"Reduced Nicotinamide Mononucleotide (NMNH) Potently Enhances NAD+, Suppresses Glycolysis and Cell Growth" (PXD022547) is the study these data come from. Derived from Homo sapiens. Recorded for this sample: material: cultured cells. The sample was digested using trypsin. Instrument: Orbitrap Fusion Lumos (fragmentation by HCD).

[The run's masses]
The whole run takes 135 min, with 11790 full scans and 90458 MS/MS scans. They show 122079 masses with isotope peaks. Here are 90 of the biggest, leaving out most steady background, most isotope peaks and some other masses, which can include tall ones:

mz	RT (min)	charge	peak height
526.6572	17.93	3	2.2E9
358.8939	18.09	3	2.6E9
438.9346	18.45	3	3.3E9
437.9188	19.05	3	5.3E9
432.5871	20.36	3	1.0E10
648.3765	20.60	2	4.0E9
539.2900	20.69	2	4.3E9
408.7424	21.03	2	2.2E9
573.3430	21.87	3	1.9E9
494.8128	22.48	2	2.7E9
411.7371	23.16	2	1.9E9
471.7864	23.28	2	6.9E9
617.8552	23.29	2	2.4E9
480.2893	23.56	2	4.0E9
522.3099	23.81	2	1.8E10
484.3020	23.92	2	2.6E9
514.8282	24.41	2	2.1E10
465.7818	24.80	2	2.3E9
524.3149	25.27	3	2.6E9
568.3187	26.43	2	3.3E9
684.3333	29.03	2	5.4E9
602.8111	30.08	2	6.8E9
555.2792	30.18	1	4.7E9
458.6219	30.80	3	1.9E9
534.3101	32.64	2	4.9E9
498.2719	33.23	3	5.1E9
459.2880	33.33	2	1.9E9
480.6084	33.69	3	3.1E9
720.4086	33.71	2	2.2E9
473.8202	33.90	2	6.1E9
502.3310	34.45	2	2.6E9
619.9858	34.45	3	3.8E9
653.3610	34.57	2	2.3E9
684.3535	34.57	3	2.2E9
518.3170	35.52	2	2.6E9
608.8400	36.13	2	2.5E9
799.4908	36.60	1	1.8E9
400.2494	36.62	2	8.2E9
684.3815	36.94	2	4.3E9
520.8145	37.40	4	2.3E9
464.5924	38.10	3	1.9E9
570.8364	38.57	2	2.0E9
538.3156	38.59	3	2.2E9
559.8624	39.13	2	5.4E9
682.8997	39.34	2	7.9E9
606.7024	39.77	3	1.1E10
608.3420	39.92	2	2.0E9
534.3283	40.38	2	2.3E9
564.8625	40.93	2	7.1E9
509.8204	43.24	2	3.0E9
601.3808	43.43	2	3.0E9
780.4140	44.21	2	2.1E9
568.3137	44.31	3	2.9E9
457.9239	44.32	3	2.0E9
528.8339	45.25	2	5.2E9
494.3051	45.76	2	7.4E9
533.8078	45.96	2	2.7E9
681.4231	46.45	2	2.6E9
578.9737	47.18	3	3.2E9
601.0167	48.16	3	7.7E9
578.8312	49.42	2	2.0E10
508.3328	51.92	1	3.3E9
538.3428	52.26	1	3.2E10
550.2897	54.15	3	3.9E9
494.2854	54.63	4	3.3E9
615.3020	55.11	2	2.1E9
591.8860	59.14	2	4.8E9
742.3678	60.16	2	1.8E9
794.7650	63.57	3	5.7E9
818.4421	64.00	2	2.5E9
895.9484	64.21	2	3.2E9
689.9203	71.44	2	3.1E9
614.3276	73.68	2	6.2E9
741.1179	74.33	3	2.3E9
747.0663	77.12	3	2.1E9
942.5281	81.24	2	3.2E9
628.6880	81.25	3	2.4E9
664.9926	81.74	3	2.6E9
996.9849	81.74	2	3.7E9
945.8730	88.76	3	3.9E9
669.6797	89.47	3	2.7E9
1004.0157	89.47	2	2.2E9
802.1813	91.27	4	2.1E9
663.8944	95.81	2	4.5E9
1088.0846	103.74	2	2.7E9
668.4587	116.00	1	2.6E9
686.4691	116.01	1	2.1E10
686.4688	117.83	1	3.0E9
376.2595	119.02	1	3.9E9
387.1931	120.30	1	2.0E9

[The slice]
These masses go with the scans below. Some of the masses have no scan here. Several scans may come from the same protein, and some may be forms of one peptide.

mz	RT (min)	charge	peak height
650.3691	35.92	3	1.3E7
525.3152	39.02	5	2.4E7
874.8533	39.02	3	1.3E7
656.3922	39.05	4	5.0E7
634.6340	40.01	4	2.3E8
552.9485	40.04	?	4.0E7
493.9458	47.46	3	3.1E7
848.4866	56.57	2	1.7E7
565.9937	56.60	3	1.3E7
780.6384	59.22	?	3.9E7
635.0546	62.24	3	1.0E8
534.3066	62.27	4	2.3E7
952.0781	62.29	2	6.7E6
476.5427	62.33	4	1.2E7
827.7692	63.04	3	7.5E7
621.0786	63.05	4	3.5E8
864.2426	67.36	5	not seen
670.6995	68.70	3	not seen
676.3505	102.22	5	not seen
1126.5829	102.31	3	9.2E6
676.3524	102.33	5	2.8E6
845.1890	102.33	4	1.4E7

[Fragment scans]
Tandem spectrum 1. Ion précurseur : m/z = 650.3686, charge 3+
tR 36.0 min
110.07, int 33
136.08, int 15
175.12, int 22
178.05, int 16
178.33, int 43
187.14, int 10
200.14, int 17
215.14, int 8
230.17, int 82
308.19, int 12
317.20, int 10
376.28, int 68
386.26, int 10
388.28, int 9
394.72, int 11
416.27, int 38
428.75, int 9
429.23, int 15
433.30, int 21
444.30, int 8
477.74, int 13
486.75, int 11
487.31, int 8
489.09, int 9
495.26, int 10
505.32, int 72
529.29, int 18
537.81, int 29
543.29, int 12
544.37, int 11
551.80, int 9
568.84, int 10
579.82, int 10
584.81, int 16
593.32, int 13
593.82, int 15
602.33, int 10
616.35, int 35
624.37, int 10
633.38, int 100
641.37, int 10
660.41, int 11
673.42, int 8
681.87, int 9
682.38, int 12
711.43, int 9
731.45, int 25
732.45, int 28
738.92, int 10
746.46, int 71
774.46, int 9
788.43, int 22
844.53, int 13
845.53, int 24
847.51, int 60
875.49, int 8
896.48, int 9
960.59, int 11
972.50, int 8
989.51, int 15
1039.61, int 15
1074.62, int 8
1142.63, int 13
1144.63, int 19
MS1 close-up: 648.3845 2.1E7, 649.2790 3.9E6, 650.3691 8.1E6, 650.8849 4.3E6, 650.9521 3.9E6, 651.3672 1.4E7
First choice: SVK[TMT6plex]EDSNLTLQEK[TMT6plex] (prob. 0.99)
From: Ras GTPase-activating-like protein IQGAP1 (IQGAP1, P46940)
Ion assignments: 376.28 (y1), 505.32 (y2), 633.38 (y3), 746.46 (y4), 847.51 (y5), 960.59 (y6), 544.37 (b3), 673.42 (b4), 788.43 (b5), 394.72 (b5 2+), 989.51 (b7), 495.26 (b7 2+), 551.80 (b8 2+), 602.33 (b9 2+), 487.31 (y2-H2O), 616.35 (y3-NH3), 308.19 (y3-H2O 2+), 429.23 (b6-H2O 2+), 486.75 (b7-NH3 2+), 543.29 (b8-NH3 2+), 593.32 (b9-H2O 2+), 593.82 (b9-NH3 2+), 187.14 (internal-LT-CO), 215.14 (internal-LT), 230.17 (tag ion)

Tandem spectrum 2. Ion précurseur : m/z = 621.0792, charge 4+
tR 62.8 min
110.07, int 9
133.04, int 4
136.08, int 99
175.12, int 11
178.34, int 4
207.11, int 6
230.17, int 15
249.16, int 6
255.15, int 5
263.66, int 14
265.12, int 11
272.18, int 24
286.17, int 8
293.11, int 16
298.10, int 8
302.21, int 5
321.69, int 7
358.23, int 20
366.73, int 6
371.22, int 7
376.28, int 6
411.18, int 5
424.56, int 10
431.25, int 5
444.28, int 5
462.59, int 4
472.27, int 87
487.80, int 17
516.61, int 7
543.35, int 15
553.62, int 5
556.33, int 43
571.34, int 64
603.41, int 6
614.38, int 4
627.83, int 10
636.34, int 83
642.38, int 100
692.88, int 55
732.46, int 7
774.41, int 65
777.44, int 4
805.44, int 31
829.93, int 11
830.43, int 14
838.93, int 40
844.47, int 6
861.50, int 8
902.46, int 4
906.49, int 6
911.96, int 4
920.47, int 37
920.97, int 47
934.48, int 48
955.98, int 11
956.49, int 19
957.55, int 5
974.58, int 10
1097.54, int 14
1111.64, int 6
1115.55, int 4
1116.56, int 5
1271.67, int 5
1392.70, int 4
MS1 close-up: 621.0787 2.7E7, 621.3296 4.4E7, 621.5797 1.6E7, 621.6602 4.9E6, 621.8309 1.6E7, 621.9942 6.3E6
First choice: [TMT6plex]-QNVAYEYLC[Carbamidomethyl]HLEEAK[TMT6plex]R (prob. 0.99)
From: Ras GTPase-activating-like protein IQGAP1 (IQGAP1, P46940)
Ion assignments: 175.12 (y1), 603.41 (y3), 302.21 (y3 2+), 732.46 (y4), 366.73 (y4 2+), 861.50 (y5), 431.25 (y5 2+), 974.58 (y6), 487.80 (y6 2+), 1111.64 (y7), 556.33 (y7 2+), 371.22 (y7 3+), 1271.67 (y8), 636.34 (y8 2+), 424.56 (y8 3+), 692.88 (y9 2+), 774.41 (y10 2+), 516.61 (y10 3+), 838.93 (y11 2+), 920.47 (y12 2+), 955.98 (y13 2+), 358.23 (b1), 472.27 (b2), 571.34 (b3), 642.38 (b4), 805.44 (b5), 934.48 (b6), 1097.54 (b7), 844.47 (y5-NH3), 957.55 (y6-NH3), 627.83 (y8-NH3 2+), 829.93 (y11-H2O 2+), 911.96 (y12-NH3 2+), 444.28 (a2), 543.35 (a3), 614.38 (a4), 777.44 (a5), 906.49 (a6), 265.12 (internal-YE-CO), 293.11 (internal-YE), 298.10 (internal-C[Carbamidomethyl]H), 411.18 (internal-LC[Carbamidomethyl]H), 110.07 (immonium H), 133.04 (immonium C(cam)), 136.08 (immonium Y), 230.17 (tag ion), 830.43 (y11-H2O 2+ iso1), 920.97 (y12 2+ iso1), 956.49 (y13 2+ iso1)

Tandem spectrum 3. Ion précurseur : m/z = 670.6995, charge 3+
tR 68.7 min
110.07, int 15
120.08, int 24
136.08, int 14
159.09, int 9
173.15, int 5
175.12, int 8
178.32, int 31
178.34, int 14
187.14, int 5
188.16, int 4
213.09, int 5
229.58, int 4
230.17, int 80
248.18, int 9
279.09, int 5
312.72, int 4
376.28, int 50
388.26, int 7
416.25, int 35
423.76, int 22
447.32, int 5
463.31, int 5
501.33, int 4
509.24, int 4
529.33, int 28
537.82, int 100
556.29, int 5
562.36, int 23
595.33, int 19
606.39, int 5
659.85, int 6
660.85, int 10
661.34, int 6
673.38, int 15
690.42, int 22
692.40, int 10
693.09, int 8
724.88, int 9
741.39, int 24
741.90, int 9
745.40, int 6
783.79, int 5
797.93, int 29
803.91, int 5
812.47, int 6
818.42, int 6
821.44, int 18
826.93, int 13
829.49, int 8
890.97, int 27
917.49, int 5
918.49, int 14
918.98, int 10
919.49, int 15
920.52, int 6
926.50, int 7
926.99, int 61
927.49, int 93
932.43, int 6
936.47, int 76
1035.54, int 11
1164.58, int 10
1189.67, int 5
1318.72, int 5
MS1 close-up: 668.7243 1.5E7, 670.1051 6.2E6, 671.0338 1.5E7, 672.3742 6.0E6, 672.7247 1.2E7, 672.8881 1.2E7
First choice: [TMT6plex]-WIYEDVERQWK[TMT6plex] (prob. 0.99)
From: Calumenin (CALU, O43852)
Ion assignments: 376.28 (y1), 562.36 (y2), 690.42 (y3), 423.76 (y4 2+), 537.82 (y6 2+), 595.33 (y7 2+), 659.85 (y8 2+), 741.39 (y9 2+), 797.93 (y10 2+), 416.25 (b1), 529.33 (b2), 692.40 (b3), 821.44 (b4), 936.47 (b5), 1035.54 (b6), 1164.58 (b7), 660.85 (b8 2+), 724.88 (b9 2+), 673.38 (y3-NH3), 829.49 (y4-NH3), 388.26 (a1), 136.08 (immonium Y), 159.09 (immonium W), 230.17 (tag ion)

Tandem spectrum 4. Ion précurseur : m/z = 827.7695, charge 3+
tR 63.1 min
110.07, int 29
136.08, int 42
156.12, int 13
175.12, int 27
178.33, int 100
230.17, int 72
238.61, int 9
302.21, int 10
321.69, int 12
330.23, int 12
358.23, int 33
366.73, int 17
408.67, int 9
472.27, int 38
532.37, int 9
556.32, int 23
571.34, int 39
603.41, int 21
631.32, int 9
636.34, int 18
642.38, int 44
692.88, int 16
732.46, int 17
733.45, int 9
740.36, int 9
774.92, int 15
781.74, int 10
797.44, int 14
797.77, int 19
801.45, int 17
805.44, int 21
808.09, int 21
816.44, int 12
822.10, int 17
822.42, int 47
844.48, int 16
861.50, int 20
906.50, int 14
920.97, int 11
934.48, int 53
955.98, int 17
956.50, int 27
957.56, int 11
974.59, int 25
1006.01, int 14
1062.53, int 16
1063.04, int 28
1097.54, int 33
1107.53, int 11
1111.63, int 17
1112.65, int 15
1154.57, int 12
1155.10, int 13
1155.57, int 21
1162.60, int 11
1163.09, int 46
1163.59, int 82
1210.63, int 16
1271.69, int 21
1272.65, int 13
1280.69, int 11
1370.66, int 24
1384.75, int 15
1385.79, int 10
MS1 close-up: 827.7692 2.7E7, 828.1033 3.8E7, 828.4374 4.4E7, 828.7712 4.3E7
Same neutral mass as scan 2, in a different charge state and at about the same time. Shared peaks include that scan's y4 2+, y5, y6, y7, y7 2+, y8 2+, y9 2+ and y13 2+.
First choice: [TMT6plex]-QNVAYEYLC[Carbamidomethyl]HLEEAK[TMT6plex]R (prob. 0.99)
From: Ras GTPase-activating-like protein IQGAP1 (IQGAP1, P46940)
Ion assignments: 175.12 (y1), 532.37 (y2), 603.41 (y3), 302.21 (y3 2+), 732.46 (y4), 366.73 (y4 2+), 861.50 (y5), 974.59 (y6), 1111.63 (y7), 556.32 (y7 2+), 636.34 (y8 2+), 1384.75 (y9), 692.88 (y9 2+), 955.98 (y13 2+), 1062.53 (y15 2+), 358.23 (b1), 472.27 (b2), 571.34 (b3), 642.38 (b4), 805.44 (b5), 934.48 (b6), 1097.54 (b7), 1210.63 (b8), 1370.66 (b9), 844.48 (y5-NH3), 957.56 (y6-NH3), 330.23 (a1), 822.10 (parent-NH3 3+), 110.07 (immonium H), 136.08 (immonium Y), 230.17 (tag ion), 1063.04 (y15 2+ iso1)

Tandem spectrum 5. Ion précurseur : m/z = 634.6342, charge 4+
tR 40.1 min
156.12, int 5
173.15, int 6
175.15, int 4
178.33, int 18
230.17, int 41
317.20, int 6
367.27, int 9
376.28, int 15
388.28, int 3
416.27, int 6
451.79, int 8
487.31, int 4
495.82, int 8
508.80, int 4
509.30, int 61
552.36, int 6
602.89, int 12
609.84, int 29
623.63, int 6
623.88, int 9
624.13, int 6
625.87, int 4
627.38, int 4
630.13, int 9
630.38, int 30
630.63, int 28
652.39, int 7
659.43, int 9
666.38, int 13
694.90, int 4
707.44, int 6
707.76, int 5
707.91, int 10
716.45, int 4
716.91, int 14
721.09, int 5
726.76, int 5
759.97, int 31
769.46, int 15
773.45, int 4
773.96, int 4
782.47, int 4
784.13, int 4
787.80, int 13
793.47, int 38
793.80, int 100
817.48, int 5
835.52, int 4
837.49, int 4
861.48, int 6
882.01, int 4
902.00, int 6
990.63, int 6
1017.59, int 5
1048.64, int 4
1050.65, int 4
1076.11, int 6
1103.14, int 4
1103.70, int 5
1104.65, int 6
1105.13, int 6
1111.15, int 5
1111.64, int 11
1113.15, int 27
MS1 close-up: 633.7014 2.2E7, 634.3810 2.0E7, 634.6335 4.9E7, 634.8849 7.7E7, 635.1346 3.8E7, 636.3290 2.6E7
First choice: [TMT6plex]-SVK[TMT6plex]EDSNLTLQEK[TMT6plex]K[TMT6plex] (prob. 0.99)
From: Ras GTPase-activating-like protein IQGAP1 (IQGAP1, P46940)
Ion assignments: 376.28 (y1), 367.27 (y2 2+), 990.63 (y4), 495.82 (y4 2+), 552.36 (y5 2+), 602.89 (y6 2+), 659.43 (y7 2+), 716.45 (y8 2+), 759.97 (y9 2+), 817.48 (y10 2+), 882.01 (y11 2+), 317.20 (b1), 416.27 (b2), 451.79 (b4 2+), 1017.59 (b5), 509.30 (b5 2+), 609.84 (b7 2+), 666.38 (b8 2+), 716.91 (b9 2+), 773.45 (b10 2+), 837.49 (b11 2+), 902.00 (b12 2+), 487.31 (y4-NH3 2+), 707.91 (b9-H2O 2+), 388.28 (a2), 630.13 (parent-H2O 4+), 630.38 (parent-NH3 4+), 230.17 (tag ion), 630.63 (parent-NH3 4+ iso1)

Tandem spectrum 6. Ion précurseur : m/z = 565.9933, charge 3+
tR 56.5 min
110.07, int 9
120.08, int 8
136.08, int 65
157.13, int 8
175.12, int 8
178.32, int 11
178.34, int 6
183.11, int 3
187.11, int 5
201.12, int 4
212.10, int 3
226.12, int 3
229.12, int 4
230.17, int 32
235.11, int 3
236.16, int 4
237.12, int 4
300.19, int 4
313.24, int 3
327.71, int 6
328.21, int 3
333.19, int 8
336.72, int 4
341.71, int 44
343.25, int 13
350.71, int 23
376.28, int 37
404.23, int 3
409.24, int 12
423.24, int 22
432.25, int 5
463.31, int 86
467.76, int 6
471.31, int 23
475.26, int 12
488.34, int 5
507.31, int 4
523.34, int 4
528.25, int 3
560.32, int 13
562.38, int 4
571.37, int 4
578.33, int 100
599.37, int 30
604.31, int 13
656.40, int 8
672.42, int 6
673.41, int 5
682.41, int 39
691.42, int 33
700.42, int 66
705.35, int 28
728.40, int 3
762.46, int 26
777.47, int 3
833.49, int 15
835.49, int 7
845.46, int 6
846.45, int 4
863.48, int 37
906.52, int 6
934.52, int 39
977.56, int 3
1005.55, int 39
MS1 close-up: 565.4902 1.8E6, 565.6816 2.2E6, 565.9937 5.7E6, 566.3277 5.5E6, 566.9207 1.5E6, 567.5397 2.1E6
First choice: [TMT6plex]-LQQTYAALN[Deamidated]SK[TMT6plex] (prob. 0.99)
From: Ras GTPase-activating-like protein IQGAP1 (IQGAP1, P46940)
Ion assignments: 376.28 (y1), 463.31 (y2), 578.33 (y3), 691.42 (y4), 762.46 (y5), 833.49 (y6), 343.25 (b1), 471.31 (b2), 599.37 (b3), 700.42 (b4), 863.48 (b5), 934.52 (b6), 1005.55 (b7), 673.41 (y4-H2O), 682.41 (b4-H2O), 845.46 (b5-H2O), 571.37 (a3), 672.42 (a4), 835.49 (a5), 906.52 (a6), 977.56 (a7), 560.32 (parent-NH3 3+), 201.12 (internal-LN[Deamidated]-CO), 229.12 (internal-LN[Deamidated]), 235.11 (internal-YA), 136.08 (immonium Y), 230.17 (tag ion)

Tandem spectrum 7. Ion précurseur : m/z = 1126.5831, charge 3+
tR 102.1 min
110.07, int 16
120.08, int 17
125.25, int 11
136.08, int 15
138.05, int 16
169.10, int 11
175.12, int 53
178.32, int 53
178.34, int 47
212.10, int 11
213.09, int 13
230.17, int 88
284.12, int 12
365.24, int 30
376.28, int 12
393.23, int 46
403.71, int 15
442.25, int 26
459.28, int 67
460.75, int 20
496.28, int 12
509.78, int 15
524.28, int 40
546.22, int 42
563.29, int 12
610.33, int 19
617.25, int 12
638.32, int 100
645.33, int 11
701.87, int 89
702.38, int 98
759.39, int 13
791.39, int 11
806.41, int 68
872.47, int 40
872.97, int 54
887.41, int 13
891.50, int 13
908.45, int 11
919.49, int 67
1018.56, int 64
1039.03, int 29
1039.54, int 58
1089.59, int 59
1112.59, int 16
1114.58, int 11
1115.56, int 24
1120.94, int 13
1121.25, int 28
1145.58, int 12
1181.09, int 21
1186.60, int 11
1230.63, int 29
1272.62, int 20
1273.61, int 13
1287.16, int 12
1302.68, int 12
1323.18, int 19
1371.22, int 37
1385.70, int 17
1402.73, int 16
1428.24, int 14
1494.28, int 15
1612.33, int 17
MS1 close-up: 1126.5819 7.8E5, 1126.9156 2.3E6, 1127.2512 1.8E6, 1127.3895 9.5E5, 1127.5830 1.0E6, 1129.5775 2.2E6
First choice: [TMT6plex]-YMNPAIVAPDAFDIIDLSAGGQLTTDQRR (prob. 0.99)
From: Ras GTPase-activating-like protein IQGAP1 (IQGAP1, P46940)
Ion assignments: 175.12 (y1), 459.28 (y3), 645.33 (y12 2+), 1402.73 (y13), 701.87 (y13 2+), 759.39 (y14 2+), 872.47 (y16 2+), 1039.03 (y19 2+), 393.23 (b1), 524.28 (b2), 638.32 (b3), 806.41 (b5), 919.49 (b6), 1018.56 (b7), 1089.59 (b8), 442.25 (y3-NH3), 1272.62 (y12-NH3), 1385.70 (y13-NH3), 365.24 (a1), 496.28 (a2), 610.33 (a3), 891.50 (a6), 169.10 (internal-PA), 212.10 (internal-NP), 213.09 (internal-PD), 284.12 (internal-APD), 546.22 (internal-PDAFD), 120.08 (immonium F), 136.08 (immonium Y), 230.17 (tag ion), 702.38 (y13 2+ iso1), 872.97 (y16 2+ iso1), 1039.54 (y19 2+ iso1)

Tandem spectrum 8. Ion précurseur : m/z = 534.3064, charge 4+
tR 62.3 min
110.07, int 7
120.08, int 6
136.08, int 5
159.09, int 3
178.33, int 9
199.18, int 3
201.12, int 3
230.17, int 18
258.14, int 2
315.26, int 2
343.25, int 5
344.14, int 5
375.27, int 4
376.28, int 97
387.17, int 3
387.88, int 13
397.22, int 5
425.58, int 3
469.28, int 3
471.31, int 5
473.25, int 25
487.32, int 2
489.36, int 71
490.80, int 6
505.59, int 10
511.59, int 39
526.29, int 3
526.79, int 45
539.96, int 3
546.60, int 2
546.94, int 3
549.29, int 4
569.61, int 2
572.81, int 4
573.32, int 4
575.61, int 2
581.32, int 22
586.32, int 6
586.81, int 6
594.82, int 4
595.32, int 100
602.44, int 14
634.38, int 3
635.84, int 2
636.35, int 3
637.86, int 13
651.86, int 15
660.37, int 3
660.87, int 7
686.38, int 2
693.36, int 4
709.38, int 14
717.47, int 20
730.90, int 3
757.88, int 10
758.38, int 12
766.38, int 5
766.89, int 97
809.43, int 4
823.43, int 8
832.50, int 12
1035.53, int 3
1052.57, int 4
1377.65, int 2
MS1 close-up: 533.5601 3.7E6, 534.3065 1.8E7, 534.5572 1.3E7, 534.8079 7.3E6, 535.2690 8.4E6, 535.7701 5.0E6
First choice: [TMT6plex]-LQYFRDHIN[Deamidated]DIIK[TMT6plex] (prob. 0.99)
From: Ras GTPase-activating-like protein IQGAP1 (IQGAP1, P46940)
Ion assignments: 376.28 (y1), 489.36 (y2), 602.44 (y3), 717.47 (y4), 832.50 (y5), 343.25 (b1), 471.31 (b2), 634.38 (b3), 469.28 (b5 2+), 1052.57 (b6), 526.79 (b6 2+), 595.32 (b7 2+), 397.22 (b7 3+), 651.86 (b8 2+), 709.38 (b9 2+), 473.25 (b9 3+), 766.89 (b10 2+), 511.59 (b10 3+), 823.43 (b11 2+), 549.29 (b11 3+), 586.32 (b7-H2O 2+), 586.81 (b7-NH3 2+), 757.88 (b10-H2O 2+), 758.38 (b10-NH3 2+), 315.26 (a1), 344.14 (internal-IN[Deamidated]D), 110.07 (immonium H), 120.08 (immonium F), 136.08 (immonium Y), 230.17 (tag ion)

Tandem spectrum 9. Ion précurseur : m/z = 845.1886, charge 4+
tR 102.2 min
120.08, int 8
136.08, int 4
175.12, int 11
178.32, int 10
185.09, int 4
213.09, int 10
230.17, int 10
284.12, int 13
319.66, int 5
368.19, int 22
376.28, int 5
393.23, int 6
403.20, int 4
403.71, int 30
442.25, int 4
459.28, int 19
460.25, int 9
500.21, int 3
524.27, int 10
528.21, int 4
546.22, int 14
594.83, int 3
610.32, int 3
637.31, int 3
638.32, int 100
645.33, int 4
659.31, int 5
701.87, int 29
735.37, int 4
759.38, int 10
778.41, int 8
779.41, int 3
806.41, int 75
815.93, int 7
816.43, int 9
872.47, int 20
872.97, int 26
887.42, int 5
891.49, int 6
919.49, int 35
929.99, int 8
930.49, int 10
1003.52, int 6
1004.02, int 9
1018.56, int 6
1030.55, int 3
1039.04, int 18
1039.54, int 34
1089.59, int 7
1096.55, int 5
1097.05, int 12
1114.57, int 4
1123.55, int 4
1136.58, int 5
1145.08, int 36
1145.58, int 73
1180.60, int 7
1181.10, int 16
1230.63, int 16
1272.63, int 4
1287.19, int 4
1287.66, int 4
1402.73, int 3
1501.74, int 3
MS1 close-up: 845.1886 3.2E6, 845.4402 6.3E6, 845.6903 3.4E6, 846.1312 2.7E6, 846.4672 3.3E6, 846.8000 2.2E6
The same neutral mass as scan 7, at another charge and at about the same time. The peaks in common include scan 7's y1, y3, y12 2+, y13, y13 2+, y14 2+, y16 2+ and y19 2+.
First choice: [TMT6plex]-YMNPAIVAPDAFDIIDLSAGGQLTTDQRR (prob. 0.99)
From: Ras GTPase-activating-like protein IQGAP1 (IQGAP1, P46940)
Ion assignments: 175.12 (y1), 459.28 (y3), 645.33 (y12 2+), 1402.73 (y13), 701.87 (y13 2+), 759.38 (y14 2+), 815.93 (y15 2+), 872.47 (y16 2+), 929.99 (y17 2+), 1003.52 (y18 2+), 1039.04 (y19 2+), 1096.55 (y20 2+), 1145.08 (y21 2+), 1180.60 (y22 2+), 393.23 (b1), 524.27 (b2), 638.32 (b3), 735.37 (b4), 806.41 (b5), 919.49 (b6), 1018.56 (b7), 1089.59 (b8), 442.25 (y3-NH3), 1114.57 (y10-NH3), 1272.63 (y12-NH3), 610.32 (a3), 778.41 (a5), 891.49 (a6), 185.09 (internal-PD-CO), 213.09 (internal-PD), 284.12 (internal-APD), 546.22 (internal-PDAFD), 659.31 (internal-PDAFDI), 120.08 (immonium F), 136.08 (immonium Y), 230.17 (tag ion), 816.43 (y15 2+ iso1), 872.97 (y16 2+ iso1), 930.49 (y17 2+ iso1), 1004.02 (y18 2+ iso1), 1039.54 (y19 2+ iso1), 1097.05 (y20 2+ iso1), 1145.58 (y21 2+ iso1), 1181.10 (y22 2+ iso1)

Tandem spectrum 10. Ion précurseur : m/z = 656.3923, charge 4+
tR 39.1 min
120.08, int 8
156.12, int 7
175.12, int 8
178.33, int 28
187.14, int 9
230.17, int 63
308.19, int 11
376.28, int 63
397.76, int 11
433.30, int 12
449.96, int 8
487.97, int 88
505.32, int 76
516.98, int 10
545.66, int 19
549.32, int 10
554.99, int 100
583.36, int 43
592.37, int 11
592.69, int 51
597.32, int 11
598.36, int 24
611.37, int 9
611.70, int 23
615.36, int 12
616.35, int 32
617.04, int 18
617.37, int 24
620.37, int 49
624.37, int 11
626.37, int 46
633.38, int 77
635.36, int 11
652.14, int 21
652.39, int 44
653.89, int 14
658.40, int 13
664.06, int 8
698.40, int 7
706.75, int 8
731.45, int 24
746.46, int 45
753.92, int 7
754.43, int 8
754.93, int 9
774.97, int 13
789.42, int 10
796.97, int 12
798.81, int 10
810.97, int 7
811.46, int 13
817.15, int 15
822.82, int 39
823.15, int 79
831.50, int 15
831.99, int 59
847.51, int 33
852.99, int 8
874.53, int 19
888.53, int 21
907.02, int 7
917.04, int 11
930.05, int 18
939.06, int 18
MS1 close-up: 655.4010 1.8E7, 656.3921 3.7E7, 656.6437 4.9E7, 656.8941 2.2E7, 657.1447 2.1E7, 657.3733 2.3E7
Relative to scan 1, the neutral mass is about 673.46 Da heavier. The peaks in common include scan 1's y1, y2, y3, y4 and y5. Shifted by that mass, divided by the ion's charge: scan 1's b5 2+ to 731.45 (b7 2+ here), b7 2+ to 831.99 (b9 2+ here), b8 2+ to 888.53 (b10 2+ here), b9 2+ to 939.06 (b11 2+ here).
First choice: [TMT6plex]-SK[TMT6plex]SVK[TMT6plex]EDSNLTLQEK[TMT6plex] (prob. 0.99)
From: Ras GTPase-activating-like protein IQGAP1 (IQGAP1, P46940)
Ion assignments: 376.28 (y1), 505.32 (y2), 633.38 (y3), 746.46 (y4), 847.51 (y5), 731.45 (b7 2+), 487.97 (b7 3+), 774.97 (b8 2+), 516.98 (b8 3+), 831.99 (b9 2+), 554.99 (b9 3+), 888.53 (b10 2+), 592.69 (b10 3+), 939.06 (b11 2+), 626.37 (b11 3+), 664.06 (b12 3+), 706.75 (b13 3+), 615.36 (y3-H2O), 616.35 (y3-NH3), 308.19 (y3-H2O 2+), 930.05 (b11-H2O 2+), 652.14 (parent-NH3 4+), 230.17 (tag ion), 652.39 (parent-NH3 4+ iso1)

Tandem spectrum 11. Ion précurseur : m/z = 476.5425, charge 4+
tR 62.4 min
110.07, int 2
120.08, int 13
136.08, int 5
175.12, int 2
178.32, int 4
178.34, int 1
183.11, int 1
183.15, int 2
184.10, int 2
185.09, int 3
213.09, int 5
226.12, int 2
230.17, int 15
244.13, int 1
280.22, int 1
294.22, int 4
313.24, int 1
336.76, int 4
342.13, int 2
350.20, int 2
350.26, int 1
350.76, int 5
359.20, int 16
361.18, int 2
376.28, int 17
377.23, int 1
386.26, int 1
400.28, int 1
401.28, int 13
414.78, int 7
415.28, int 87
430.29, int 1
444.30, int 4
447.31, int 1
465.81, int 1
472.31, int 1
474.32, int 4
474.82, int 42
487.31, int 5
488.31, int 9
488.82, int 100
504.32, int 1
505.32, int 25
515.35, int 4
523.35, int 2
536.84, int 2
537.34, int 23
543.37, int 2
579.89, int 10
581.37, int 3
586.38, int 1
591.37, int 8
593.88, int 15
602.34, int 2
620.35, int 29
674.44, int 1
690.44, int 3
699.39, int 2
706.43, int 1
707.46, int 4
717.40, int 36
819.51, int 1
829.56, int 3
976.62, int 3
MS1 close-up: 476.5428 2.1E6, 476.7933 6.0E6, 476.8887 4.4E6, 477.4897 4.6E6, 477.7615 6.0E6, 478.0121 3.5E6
First choice: [TMT6plex]-K[TMT6plex]IEFPLPDEK[TMT6plex] (prob. 0.99)
From: 26S proteasome regulatory subunit 4 (PSMC1, P62191)
Ion assignments: 376.28 (y1), 505.32 (y2), 620.35 (y3), 717.40 (y4), 359.20 (y4 2+), 294.22 (b1 2+), 350.76 (b2 2+), 829.56 (b3), 415.28 (b3 2+), 976.62 (b4), 488.82 (b4 2+), 537.34 (b5 2+), 593.88 (b6 2+), 487.31 (y2-H2O), 602.34 (y3-H2O), 699.39 (y4-H2O), 350.20 (y4-H2O 2+), 185.09 (internal-PD-CO), 213.09 (internal-PD), 342.13 (internal-PDE), 120.08 (immonium F), 230.17 (tag ion)

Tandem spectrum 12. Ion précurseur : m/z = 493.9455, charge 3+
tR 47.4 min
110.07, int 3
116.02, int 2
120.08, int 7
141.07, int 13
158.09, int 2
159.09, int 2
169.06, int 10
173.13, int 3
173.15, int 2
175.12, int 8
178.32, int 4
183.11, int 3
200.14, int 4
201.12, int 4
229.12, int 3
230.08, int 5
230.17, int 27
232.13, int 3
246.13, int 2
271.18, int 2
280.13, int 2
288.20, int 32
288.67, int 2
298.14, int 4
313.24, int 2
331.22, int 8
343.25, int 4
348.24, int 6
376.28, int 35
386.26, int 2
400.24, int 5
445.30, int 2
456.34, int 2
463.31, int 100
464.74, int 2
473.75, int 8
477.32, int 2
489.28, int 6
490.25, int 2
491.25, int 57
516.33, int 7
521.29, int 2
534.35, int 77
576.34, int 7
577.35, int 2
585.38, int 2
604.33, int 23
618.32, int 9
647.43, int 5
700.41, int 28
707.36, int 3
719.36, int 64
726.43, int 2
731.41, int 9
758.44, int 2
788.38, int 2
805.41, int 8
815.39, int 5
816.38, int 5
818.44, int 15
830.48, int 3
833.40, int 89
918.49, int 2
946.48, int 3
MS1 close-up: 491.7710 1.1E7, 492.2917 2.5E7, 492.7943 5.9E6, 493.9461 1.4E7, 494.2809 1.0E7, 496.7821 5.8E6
First choice: [TMT6plex]-TC[Carbamidomethyl]LDNLASK[TMT6plex] (prob. 0.99)
From: Ras GTPase-activating-like protein IQGAP1 (IQGAP1, P46940)
Ion assignments: 376.28 (y1), 463.31 (y2), 534.35 (y3), 647.43 (y4), 331.22 (b1), 491.25 (b2), 604.33 (b3), 719.36 (b4), 833.40 (b5), 946.48 (b6), 445.30 (y2-H2O), 516.33 (y3-H2O), 815.39 (b5-H2O), 816.38 (b5-NH3), 576.34 (a3), 805.41 (a5), 918.49 (a6), 201.12 (internal-LD-CO), 229.12 (internal-LD), 230.08 (internal-DN), 230.17 (tag ion)

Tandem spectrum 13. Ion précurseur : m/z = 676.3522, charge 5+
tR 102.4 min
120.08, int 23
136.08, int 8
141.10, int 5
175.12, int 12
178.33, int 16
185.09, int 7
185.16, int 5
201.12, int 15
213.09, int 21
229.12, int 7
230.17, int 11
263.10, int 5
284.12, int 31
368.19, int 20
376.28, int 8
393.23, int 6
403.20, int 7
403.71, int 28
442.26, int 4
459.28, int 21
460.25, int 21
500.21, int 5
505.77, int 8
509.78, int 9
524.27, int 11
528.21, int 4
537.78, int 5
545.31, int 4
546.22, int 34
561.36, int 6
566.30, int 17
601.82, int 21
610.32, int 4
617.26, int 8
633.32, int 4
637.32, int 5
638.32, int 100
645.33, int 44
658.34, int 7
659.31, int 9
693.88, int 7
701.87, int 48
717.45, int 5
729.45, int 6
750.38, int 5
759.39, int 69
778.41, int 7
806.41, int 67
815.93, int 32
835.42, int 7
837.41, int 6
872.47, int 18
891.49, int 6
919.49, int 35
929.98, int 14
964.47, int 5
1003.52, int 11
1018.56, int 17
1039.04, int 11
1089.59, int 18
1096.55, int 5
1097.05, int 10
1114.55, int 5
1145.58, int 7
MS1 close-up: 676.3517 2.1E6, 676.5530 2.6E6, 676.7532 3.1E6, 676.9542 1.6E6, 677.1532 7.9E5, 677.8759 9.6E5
Same neutral mass as scan 9, at another charge and at about the same time. The peaks in common include that scan's y13 2+, y14 2+, y15 2+, y16 2+, y17 2+, y18 2+, y19 2+ and y20 2+.
First choice: [TMT6plex]-YMNPAIVAPDAFDIIDLSAGGQLTTDQRR (prob. 0.99)
From: Ras GTPase-activating-like protein IQGAP1 (IQGAP1, P46940)
Ion assignments: 175.12 (y1), 459.28 (y3), 537.78 (y9 2+), 566.30 (y10 2+), 601.82 (y11 2+), 645.33 (y12 2+), 701.87 (y13 2+), 759.39 (y14 2+), 815.93 (y15 2+), 872.47 (y16 2+), 929.98 (y17 2+), 1003.52 (y18 2+), 1039.04 (y19 2+), 1096.55 (y20 2+), 393.23 (b1), 524.27 (b2), 638.32 (b3), 806.41 (b5), 919.49 (b6), 1018.56 (b7), 1089.59 (b8), 442.26 (y3-NH3), 1114.55 (y10-NH3), 750.38 (y14-H2O 2+), 610.32 (a3), 778.41 (a5), 891.49 (a6), 185.09 (internal-PD-CO), 201.12 (internal-LS), 213.09 (internal-PD), 229.12 (internal-DI), 263.10 (internal-FD), 284.12 (internal-APD), 546.22 (internal-PDAFD), 659.31 (internal-PDAFDI), 120.08 (immonium F), 136.08 (immonium Y), 230.17 (tag ion), 1097.05 (y20 2+ iso1)

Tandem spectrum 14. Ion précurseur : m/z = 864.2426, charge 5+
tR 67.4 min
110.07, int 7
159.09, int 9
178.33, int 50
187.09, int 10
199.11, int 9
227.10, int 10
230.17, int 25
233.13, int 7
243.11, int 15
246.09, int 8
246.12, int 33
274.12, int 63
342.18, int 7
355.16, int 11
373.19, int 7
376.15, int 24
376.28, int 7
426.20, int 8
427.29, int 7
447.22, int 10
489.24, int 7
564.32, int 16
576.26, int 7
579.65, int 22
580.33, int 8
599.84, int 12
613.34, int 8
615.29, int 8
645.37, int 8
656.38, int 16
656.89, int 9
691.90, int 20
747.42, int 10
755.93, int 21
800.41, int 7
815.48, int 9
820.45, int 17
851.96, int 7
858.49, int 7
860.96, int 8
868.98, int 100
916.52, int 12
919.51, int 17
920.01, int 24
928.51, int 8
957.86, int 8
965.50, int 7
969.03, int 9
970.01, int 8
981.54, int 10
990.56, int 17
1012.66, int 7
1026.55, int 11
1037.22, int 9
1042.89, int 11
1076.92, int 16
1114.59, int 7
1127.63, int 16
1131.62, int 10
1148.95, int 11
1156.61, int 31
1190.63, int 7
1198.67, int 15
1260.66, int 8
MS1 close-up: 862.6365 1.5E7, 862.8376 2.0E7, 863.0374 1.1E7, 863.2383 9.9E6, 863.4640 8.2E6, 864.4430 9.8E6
First choice: SWVNQMESQTGEASK[TMT6plex]LPYDVTPEQALAHEEVK[TMT6plex]TR (prob. 0.90)
From: Ras GTPase-activating-like protein IQGAP1 (IQGAP1, P46940)
Ion assignments: 990.56 (y6), 1127.63 (y7), 564.32 (y7 2+), 1198.67 (y8), 599.84 (y8 2+), 656.38 (y9 2+), 691.90 (y10 2+), 755.93 (y11 2+), 820.45 (y12 2+), 868.98 (y13 2+), 579.65 (y13 3+), 919.51 (y14 2+), 613.34 (y14 3+), 969.03 (y15 2+), 1026.55 (y16 2+), 1156.61 (y18 2+), 1042.89 (y24 3+), 274.12 (b2), 373.19 (b3), 615.29 (b5), 747.42 (y11-NH3 2+), 246.12 (a2), 199.11 (internal-TP), 227.10 (internal-PE), 243.11 (internal-NQ), 376.15 (internal-PYD), 426.20 (internal-PEQA), 489.24 (internal-LPYD), 576.26 (internal-PYDVT), 645.37 (internal-EASK[TMT6plex]), 110.07 (immonium H), 159.09 (immonium W), 230.17 (tag ion), 920.01 (y14 2+ iso1)

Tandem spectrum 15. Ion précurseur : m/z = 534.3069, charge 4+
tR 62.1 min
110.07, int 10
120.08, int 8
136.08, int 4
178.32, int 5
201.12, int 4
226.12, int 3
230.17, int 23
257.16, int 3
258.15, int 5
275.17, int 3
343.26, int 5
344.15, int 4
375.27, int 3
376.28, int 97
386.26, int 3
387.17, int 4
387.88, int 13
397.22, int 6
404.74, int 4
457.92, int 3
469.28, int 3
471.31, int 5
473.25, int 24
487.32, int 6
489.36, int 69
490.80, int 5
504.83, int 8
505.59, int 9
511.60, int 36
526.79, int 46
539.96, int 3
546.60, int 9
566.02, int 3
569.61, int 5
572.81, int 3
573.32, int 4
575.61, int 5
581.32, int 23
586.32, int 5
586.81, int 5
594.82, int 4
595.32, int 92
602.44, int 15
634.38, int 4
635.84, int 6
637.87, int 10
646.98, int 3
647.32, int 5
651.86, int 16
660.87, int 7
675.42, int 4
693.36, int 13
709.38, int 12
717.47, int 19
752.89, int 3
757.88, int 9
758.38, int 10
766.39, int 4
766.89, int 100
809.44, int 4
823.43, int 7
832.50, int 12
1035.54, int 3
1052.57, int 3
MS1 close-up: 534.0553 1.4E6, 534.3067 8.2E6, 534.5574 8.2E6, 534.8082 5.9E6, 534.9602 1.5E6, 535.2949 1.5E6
The same precursor as scan 8 and at about the same time. The peaks in common include scan 8's b10 2+, b10 3+, b11 2+, y1, y2, y3, y4 and y5.
First choice: [TMT6plex]-LQYFRDHIN[Deamidated]DIIK[TMT6plex] (prob. 0.99)
From: Ras GTPase-activating-like protein IQGAP1 (IQGAP1, P46940)
Ion assignments: 376.28 (y1), 489.36 (y2), 602.44 (y3), 717.47 (y4), 832.50 (y5), 343.26 (b1), 471.31 (b2), 634.38 (b3), 469.28 (b5 2+), 1052.57 (b6), 526.79 (b6 2+), 595.32 (b7 2+), 397.22 (b7 3+), 651.86 (b8 2+), 709.38 (b9 2+), 473.25 (b9 3+), 766.89 (b10 2+), 511.60 (b10 3+), 823.43 (b11 2+), 1035.54 (b6-NH3), 586.32 (b7-H2O 2+), 586.81 (b7-NH3 2+), 757.88 (b10-H2O 2+), 758.38 (b10-NH3 2+), 344.15 (internal-IN[Deamidated]D), 110.07 (immonium H), 120.08 (immonium F), 136.08 (immonium Y), 230.17 (tag ion)

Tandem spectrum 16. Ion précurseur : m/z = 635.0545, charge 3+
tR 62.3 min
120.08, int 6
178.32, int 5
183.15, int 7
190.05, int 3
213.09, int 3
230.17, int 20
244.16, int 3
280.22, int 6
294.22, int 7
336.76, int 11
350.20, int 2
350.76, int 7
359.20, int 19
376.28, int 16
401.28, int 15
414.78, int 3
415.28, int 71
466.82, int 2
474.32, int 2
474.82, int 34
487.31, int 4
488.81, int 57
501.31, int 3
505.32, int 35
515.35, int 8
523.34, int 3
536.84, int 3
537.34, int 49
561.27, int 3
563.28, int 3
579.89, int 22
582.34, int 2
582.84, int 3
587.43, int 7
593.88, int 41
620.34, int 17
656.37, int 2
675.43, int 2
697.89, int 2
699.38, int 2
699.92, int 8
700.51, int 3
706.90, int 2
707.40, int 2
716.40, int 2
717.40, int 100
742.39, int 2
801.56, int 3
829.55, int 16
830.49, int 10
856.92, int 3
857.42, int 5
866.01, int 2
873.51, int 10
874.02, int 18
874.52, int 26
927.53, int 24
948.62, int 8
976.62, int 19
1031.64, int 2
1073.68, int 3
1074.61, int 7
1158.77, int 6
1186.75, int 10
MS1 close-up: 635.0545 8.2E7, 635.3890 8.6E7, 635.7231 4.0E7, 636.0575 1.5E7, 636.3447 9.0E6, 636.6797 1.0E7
The same neutral mass as scan 11, at another charge and at about the same time. Recurring here: that scan's b4 2+, b5 2+, b6 2+, y1, y2, y3, y4 and y4 2+.
First choice: [TMT6plex]-K[TMT6plex]IEFPLPDEK[TMT6plex] (prob. 0.99)
From: 26S proteasome regulatory subunit 4 (PSMC1, P62191)
Ion assignments: 376.28 (y1), 505.32 (y2), 620.34 (y3), 717.40 (y4), 359.20 (y4 2+), 830.49 (y5), 927.53 (y6), 1074.61 (y7), 587.43 (b1), 294.22 (b1 2+), 700.51 (b2), 350.76 (b2 2+), 829.55 (b3), 415.28 (b3 2+), 976.62 (b4), 488.81 (b4 2+), 1073.68 (b5), 537.34 (b5 2+), 1186.75 (b6), 593.88 (b6 2+), 699.92 (b8 2+), 487.31 (y2-H2O), 699.38 (y4-H2O), 350.20 (y4-H2O 2+), 801.56 (a3), 948.62 (a4), 1158.77 (a6), 213.09 (internal-PD), 120.08 (immonium F), 230.17 (tag ion)

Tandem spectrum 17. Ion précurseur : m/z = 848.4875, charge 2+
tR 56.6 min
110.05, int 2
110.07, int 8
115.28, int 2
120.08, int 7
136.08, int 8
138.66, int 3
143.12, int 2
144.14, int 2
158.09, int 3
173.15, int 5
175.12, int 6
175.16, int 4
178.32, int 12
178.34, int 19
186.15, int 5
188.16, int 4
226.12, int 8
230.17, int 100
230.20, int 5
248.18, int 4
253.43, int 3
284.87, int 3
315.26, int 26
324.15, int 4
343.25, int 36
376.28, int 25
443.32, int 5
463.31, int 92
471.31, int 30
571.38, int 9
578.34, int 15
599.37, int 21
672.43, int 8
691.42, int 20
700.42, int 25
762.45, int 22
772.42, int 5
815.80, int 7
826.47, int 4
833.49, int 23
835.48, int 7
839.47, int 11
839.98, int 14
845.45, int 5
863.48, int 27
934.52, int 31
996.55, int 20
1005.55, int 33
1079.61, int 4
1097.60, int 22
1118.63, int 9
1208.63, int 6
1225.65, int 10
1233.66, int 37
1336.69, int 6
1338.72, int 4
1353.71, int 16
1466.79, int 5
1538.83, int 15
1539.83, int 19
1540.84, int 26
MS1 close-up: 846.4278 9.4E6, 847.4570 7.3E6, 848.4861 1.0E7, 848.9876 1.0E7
The same neutral mass as scan 6, in a different charge state and at about the same time. The peaks in common include scan 6's b6, b7, y1, y2, y3, y4, y5 and y6.
First choice: [TMT6plex]-LQQTYAALN[Deamidated]SK[TMT6plex] (prob. 0.99)
From: Ras GTPase-activating-like protein IQGAP1 (IQGAP1, P46940)
Ion assignments: 376.28 (y1), 463.31 (y2), 578.34 (y3), 691.42 (y4), 762.45 (y5), 833.49 (y6), 996.55 (y7), 1097.60 (y8), 1225.65 (y9), 1353.71 (y10), 343.25 (b1), 471.31 (b2), 599.37 (b3), 700.42 (b4), 863.48 (b5), 934.52 (b6), 1005.55 (b7), 1118.63 (b8), 1233.66 (b9), 1079.61 (y8-H2O), 1208.63 (y9-NH3), 1336.69 (y10-NH3), 315.26 (a1), 443.32 (a2), 571.38 (a3), 672.43 (a4), 835.48 (a5), 839.47 (parent-H2O 2+), 839.98 (parent-NH3 2+), 136.08 (immonium Y), 230.17 (tag ion)

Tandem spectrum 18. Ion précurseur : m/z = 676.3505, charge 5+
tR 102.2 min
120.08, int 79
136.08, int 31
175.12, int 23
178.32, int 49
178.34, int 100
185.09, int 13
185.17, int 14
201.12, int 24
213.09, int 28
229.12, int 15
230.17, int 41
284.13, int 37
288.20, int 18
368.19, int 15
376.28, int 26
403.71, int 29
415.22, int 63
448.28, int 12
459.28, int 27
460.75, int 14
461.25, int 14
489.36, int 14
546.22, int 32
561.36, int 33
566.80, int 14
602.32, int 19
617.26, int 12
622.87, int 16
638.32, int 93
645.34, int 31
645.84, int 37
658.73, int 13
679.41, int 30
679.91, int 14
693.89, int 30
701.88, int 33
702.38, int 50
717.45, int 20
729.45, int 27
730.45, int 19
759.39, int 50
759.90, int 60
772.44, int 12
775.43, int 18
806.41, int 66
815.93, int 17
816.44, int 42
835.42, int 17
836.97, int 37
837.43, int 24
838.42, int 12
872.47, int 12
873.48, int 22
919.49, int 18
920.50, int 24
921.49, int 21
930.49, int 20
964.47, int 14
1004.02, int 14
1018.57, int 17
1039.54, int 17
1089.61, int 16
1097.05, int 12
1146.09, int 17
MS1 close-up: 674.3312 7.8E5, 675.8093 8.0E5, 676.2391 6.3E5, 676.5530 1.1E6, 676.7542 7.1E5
The same precursor as scan 13 and at about the same time. Recurring here: that scan's b8, y1, y3, y12 2+, y13 2+, y14 2+, y15 2+ and y16 2+.
First choice: [TMT6plex]-YMNPAIVAPDAFDIIDLSAGGQLTTDQRR (prob. 0.90)
From: Ras GTPase-activating-like protein IQGAP1 (IQGAP1, P46940)
Ion assignments: 175.12 (y1), 459.28 (y3), 645.34 (y12 2+), 701.88 (y13 2+), 759.39 (y14 2+), 815.93 (y15 2+), 872.47 (y16 2+), 638.32 (b3), 806.41 (b5), 919.49 (b6), 1018.57 (b7), 1089.61 (b8), 921.49 (y17-NH3 2+), 284.13 (internal-APD), 546.22 (internal-PDAFD), 120.08 (immonium F), 136.08 (immonium Y), 230.17 (tag ion), 645.84 (y12 2+ iso1), 702.38 (y13 2+ iso1), 759.90 (y14 2+ iso1)

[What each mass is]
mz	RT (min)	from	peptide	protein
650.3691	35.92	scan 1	SVK[TMT6plex]EDSNLTLQEK[TMT6plex]	IQGAP1
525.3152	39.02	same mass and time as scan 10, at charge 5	[TMT6plex]-SK[TMT6plex]SVK[TMT6plex]EDSNLTLQEK[TMT6plex]	IQGAP1
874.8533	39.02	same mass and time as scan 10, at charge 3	[TMT6plex]-SK[TMT6plex]SVK[TMT6plex]EDSNLTLQEK[TMT6plex]	IQGAP1
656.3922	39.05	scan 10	[TMT6plex]-SK[TMT6plex]SVK[TMT6plex]EDSNLTLQEK[TMT6plex]	IQGAP1
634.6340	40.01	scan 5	[TMT6plex]-SVK[TMT6plex]EDSNLTLQEK[TMT6plex]K[TMT6plex]	IQGAP1
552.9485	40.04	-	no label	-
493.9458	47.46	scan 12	[TMT6plex]-TC[Carbamidomethyl]LDNLASK[TMT6plex]	IQGAP1
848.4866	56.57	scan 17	[TMT6plex]-LQQTYAALN[Deamidated]SK[TMT6plex]	IQGAP1
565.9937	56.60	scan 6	[TMT6plex]-LQQTYAALN[Deamidated]SK[TMT6plex]	IQGAP1
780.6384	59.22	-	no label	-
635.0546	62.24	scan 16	[TMT6plex]-K[TMT6plex]IEFPLPDEK[TMT6plex]	PSMC1
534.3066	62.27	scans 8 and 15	[TMT6plex]-LQYFRDHIN[Deamidated]DIIK[TMT6plex]	IQGAP1
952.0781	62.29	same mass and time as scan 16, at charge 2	[TMT6plex]-K[TMT6plex]IEFPLPDEK[TMT6plex]	PSMC1
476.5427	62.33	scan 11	[TMT6plex]-K[TMT6plex]IEFPLPDEK[TMT6plex]	PSMC1
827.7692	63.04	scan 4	[TMT6plex]-QNVAYEYLC[Carbamidomethyl]HLEEAK[TMT6plex]R	IQGAP1
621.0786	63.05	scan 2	[TMT6plex]-QNVAYEYLC[Carbamidomethyl]HLEEAK[TMT6plex]R	IQGAP1
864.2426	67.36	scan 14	SWVNQMESQTGEASK[TMT6plex]LPYDVTPEQALAHEEVK[TMT6plex]TR	IQGAP1
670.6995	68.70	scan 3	[TMT6plex]-WIYEDVERQWK[TMT6plex]	CALU
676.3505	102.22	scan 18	[TMT6plex]-YMNPAIVAPDAFDIIDLSAGGQLTTDQRR	IQGAP1
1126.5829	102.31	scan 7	[TMT6plex]-YMNPAIVAPDAFDIIDLSAGGQLTTDQRR	IQGAP1
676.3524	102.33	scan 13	[TMT6plex]-YMNPAIVAPDAFDIIDLSAGGQLTTDQRR	IQGAP1
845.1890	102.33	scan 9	[TMT6plex]-YMNPAIVAPDAFDIIDLSAGGQLTTDQRR	IQGAP1

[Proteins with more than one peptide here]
- Scans 1, 2, 4, 5, 6, 7, 8, 9, 10, 12, 13, 14, 15, 17 and 18: 9 peptides of Ras GTPase-activating-like protein IQGAP1 (IQGAP1, P46940). These scans cover residues 37-52, 829-841, 1097-1130, 1195-1223, 1441-1456, 1506-1516 and 1533-1541 of its 1657 residues.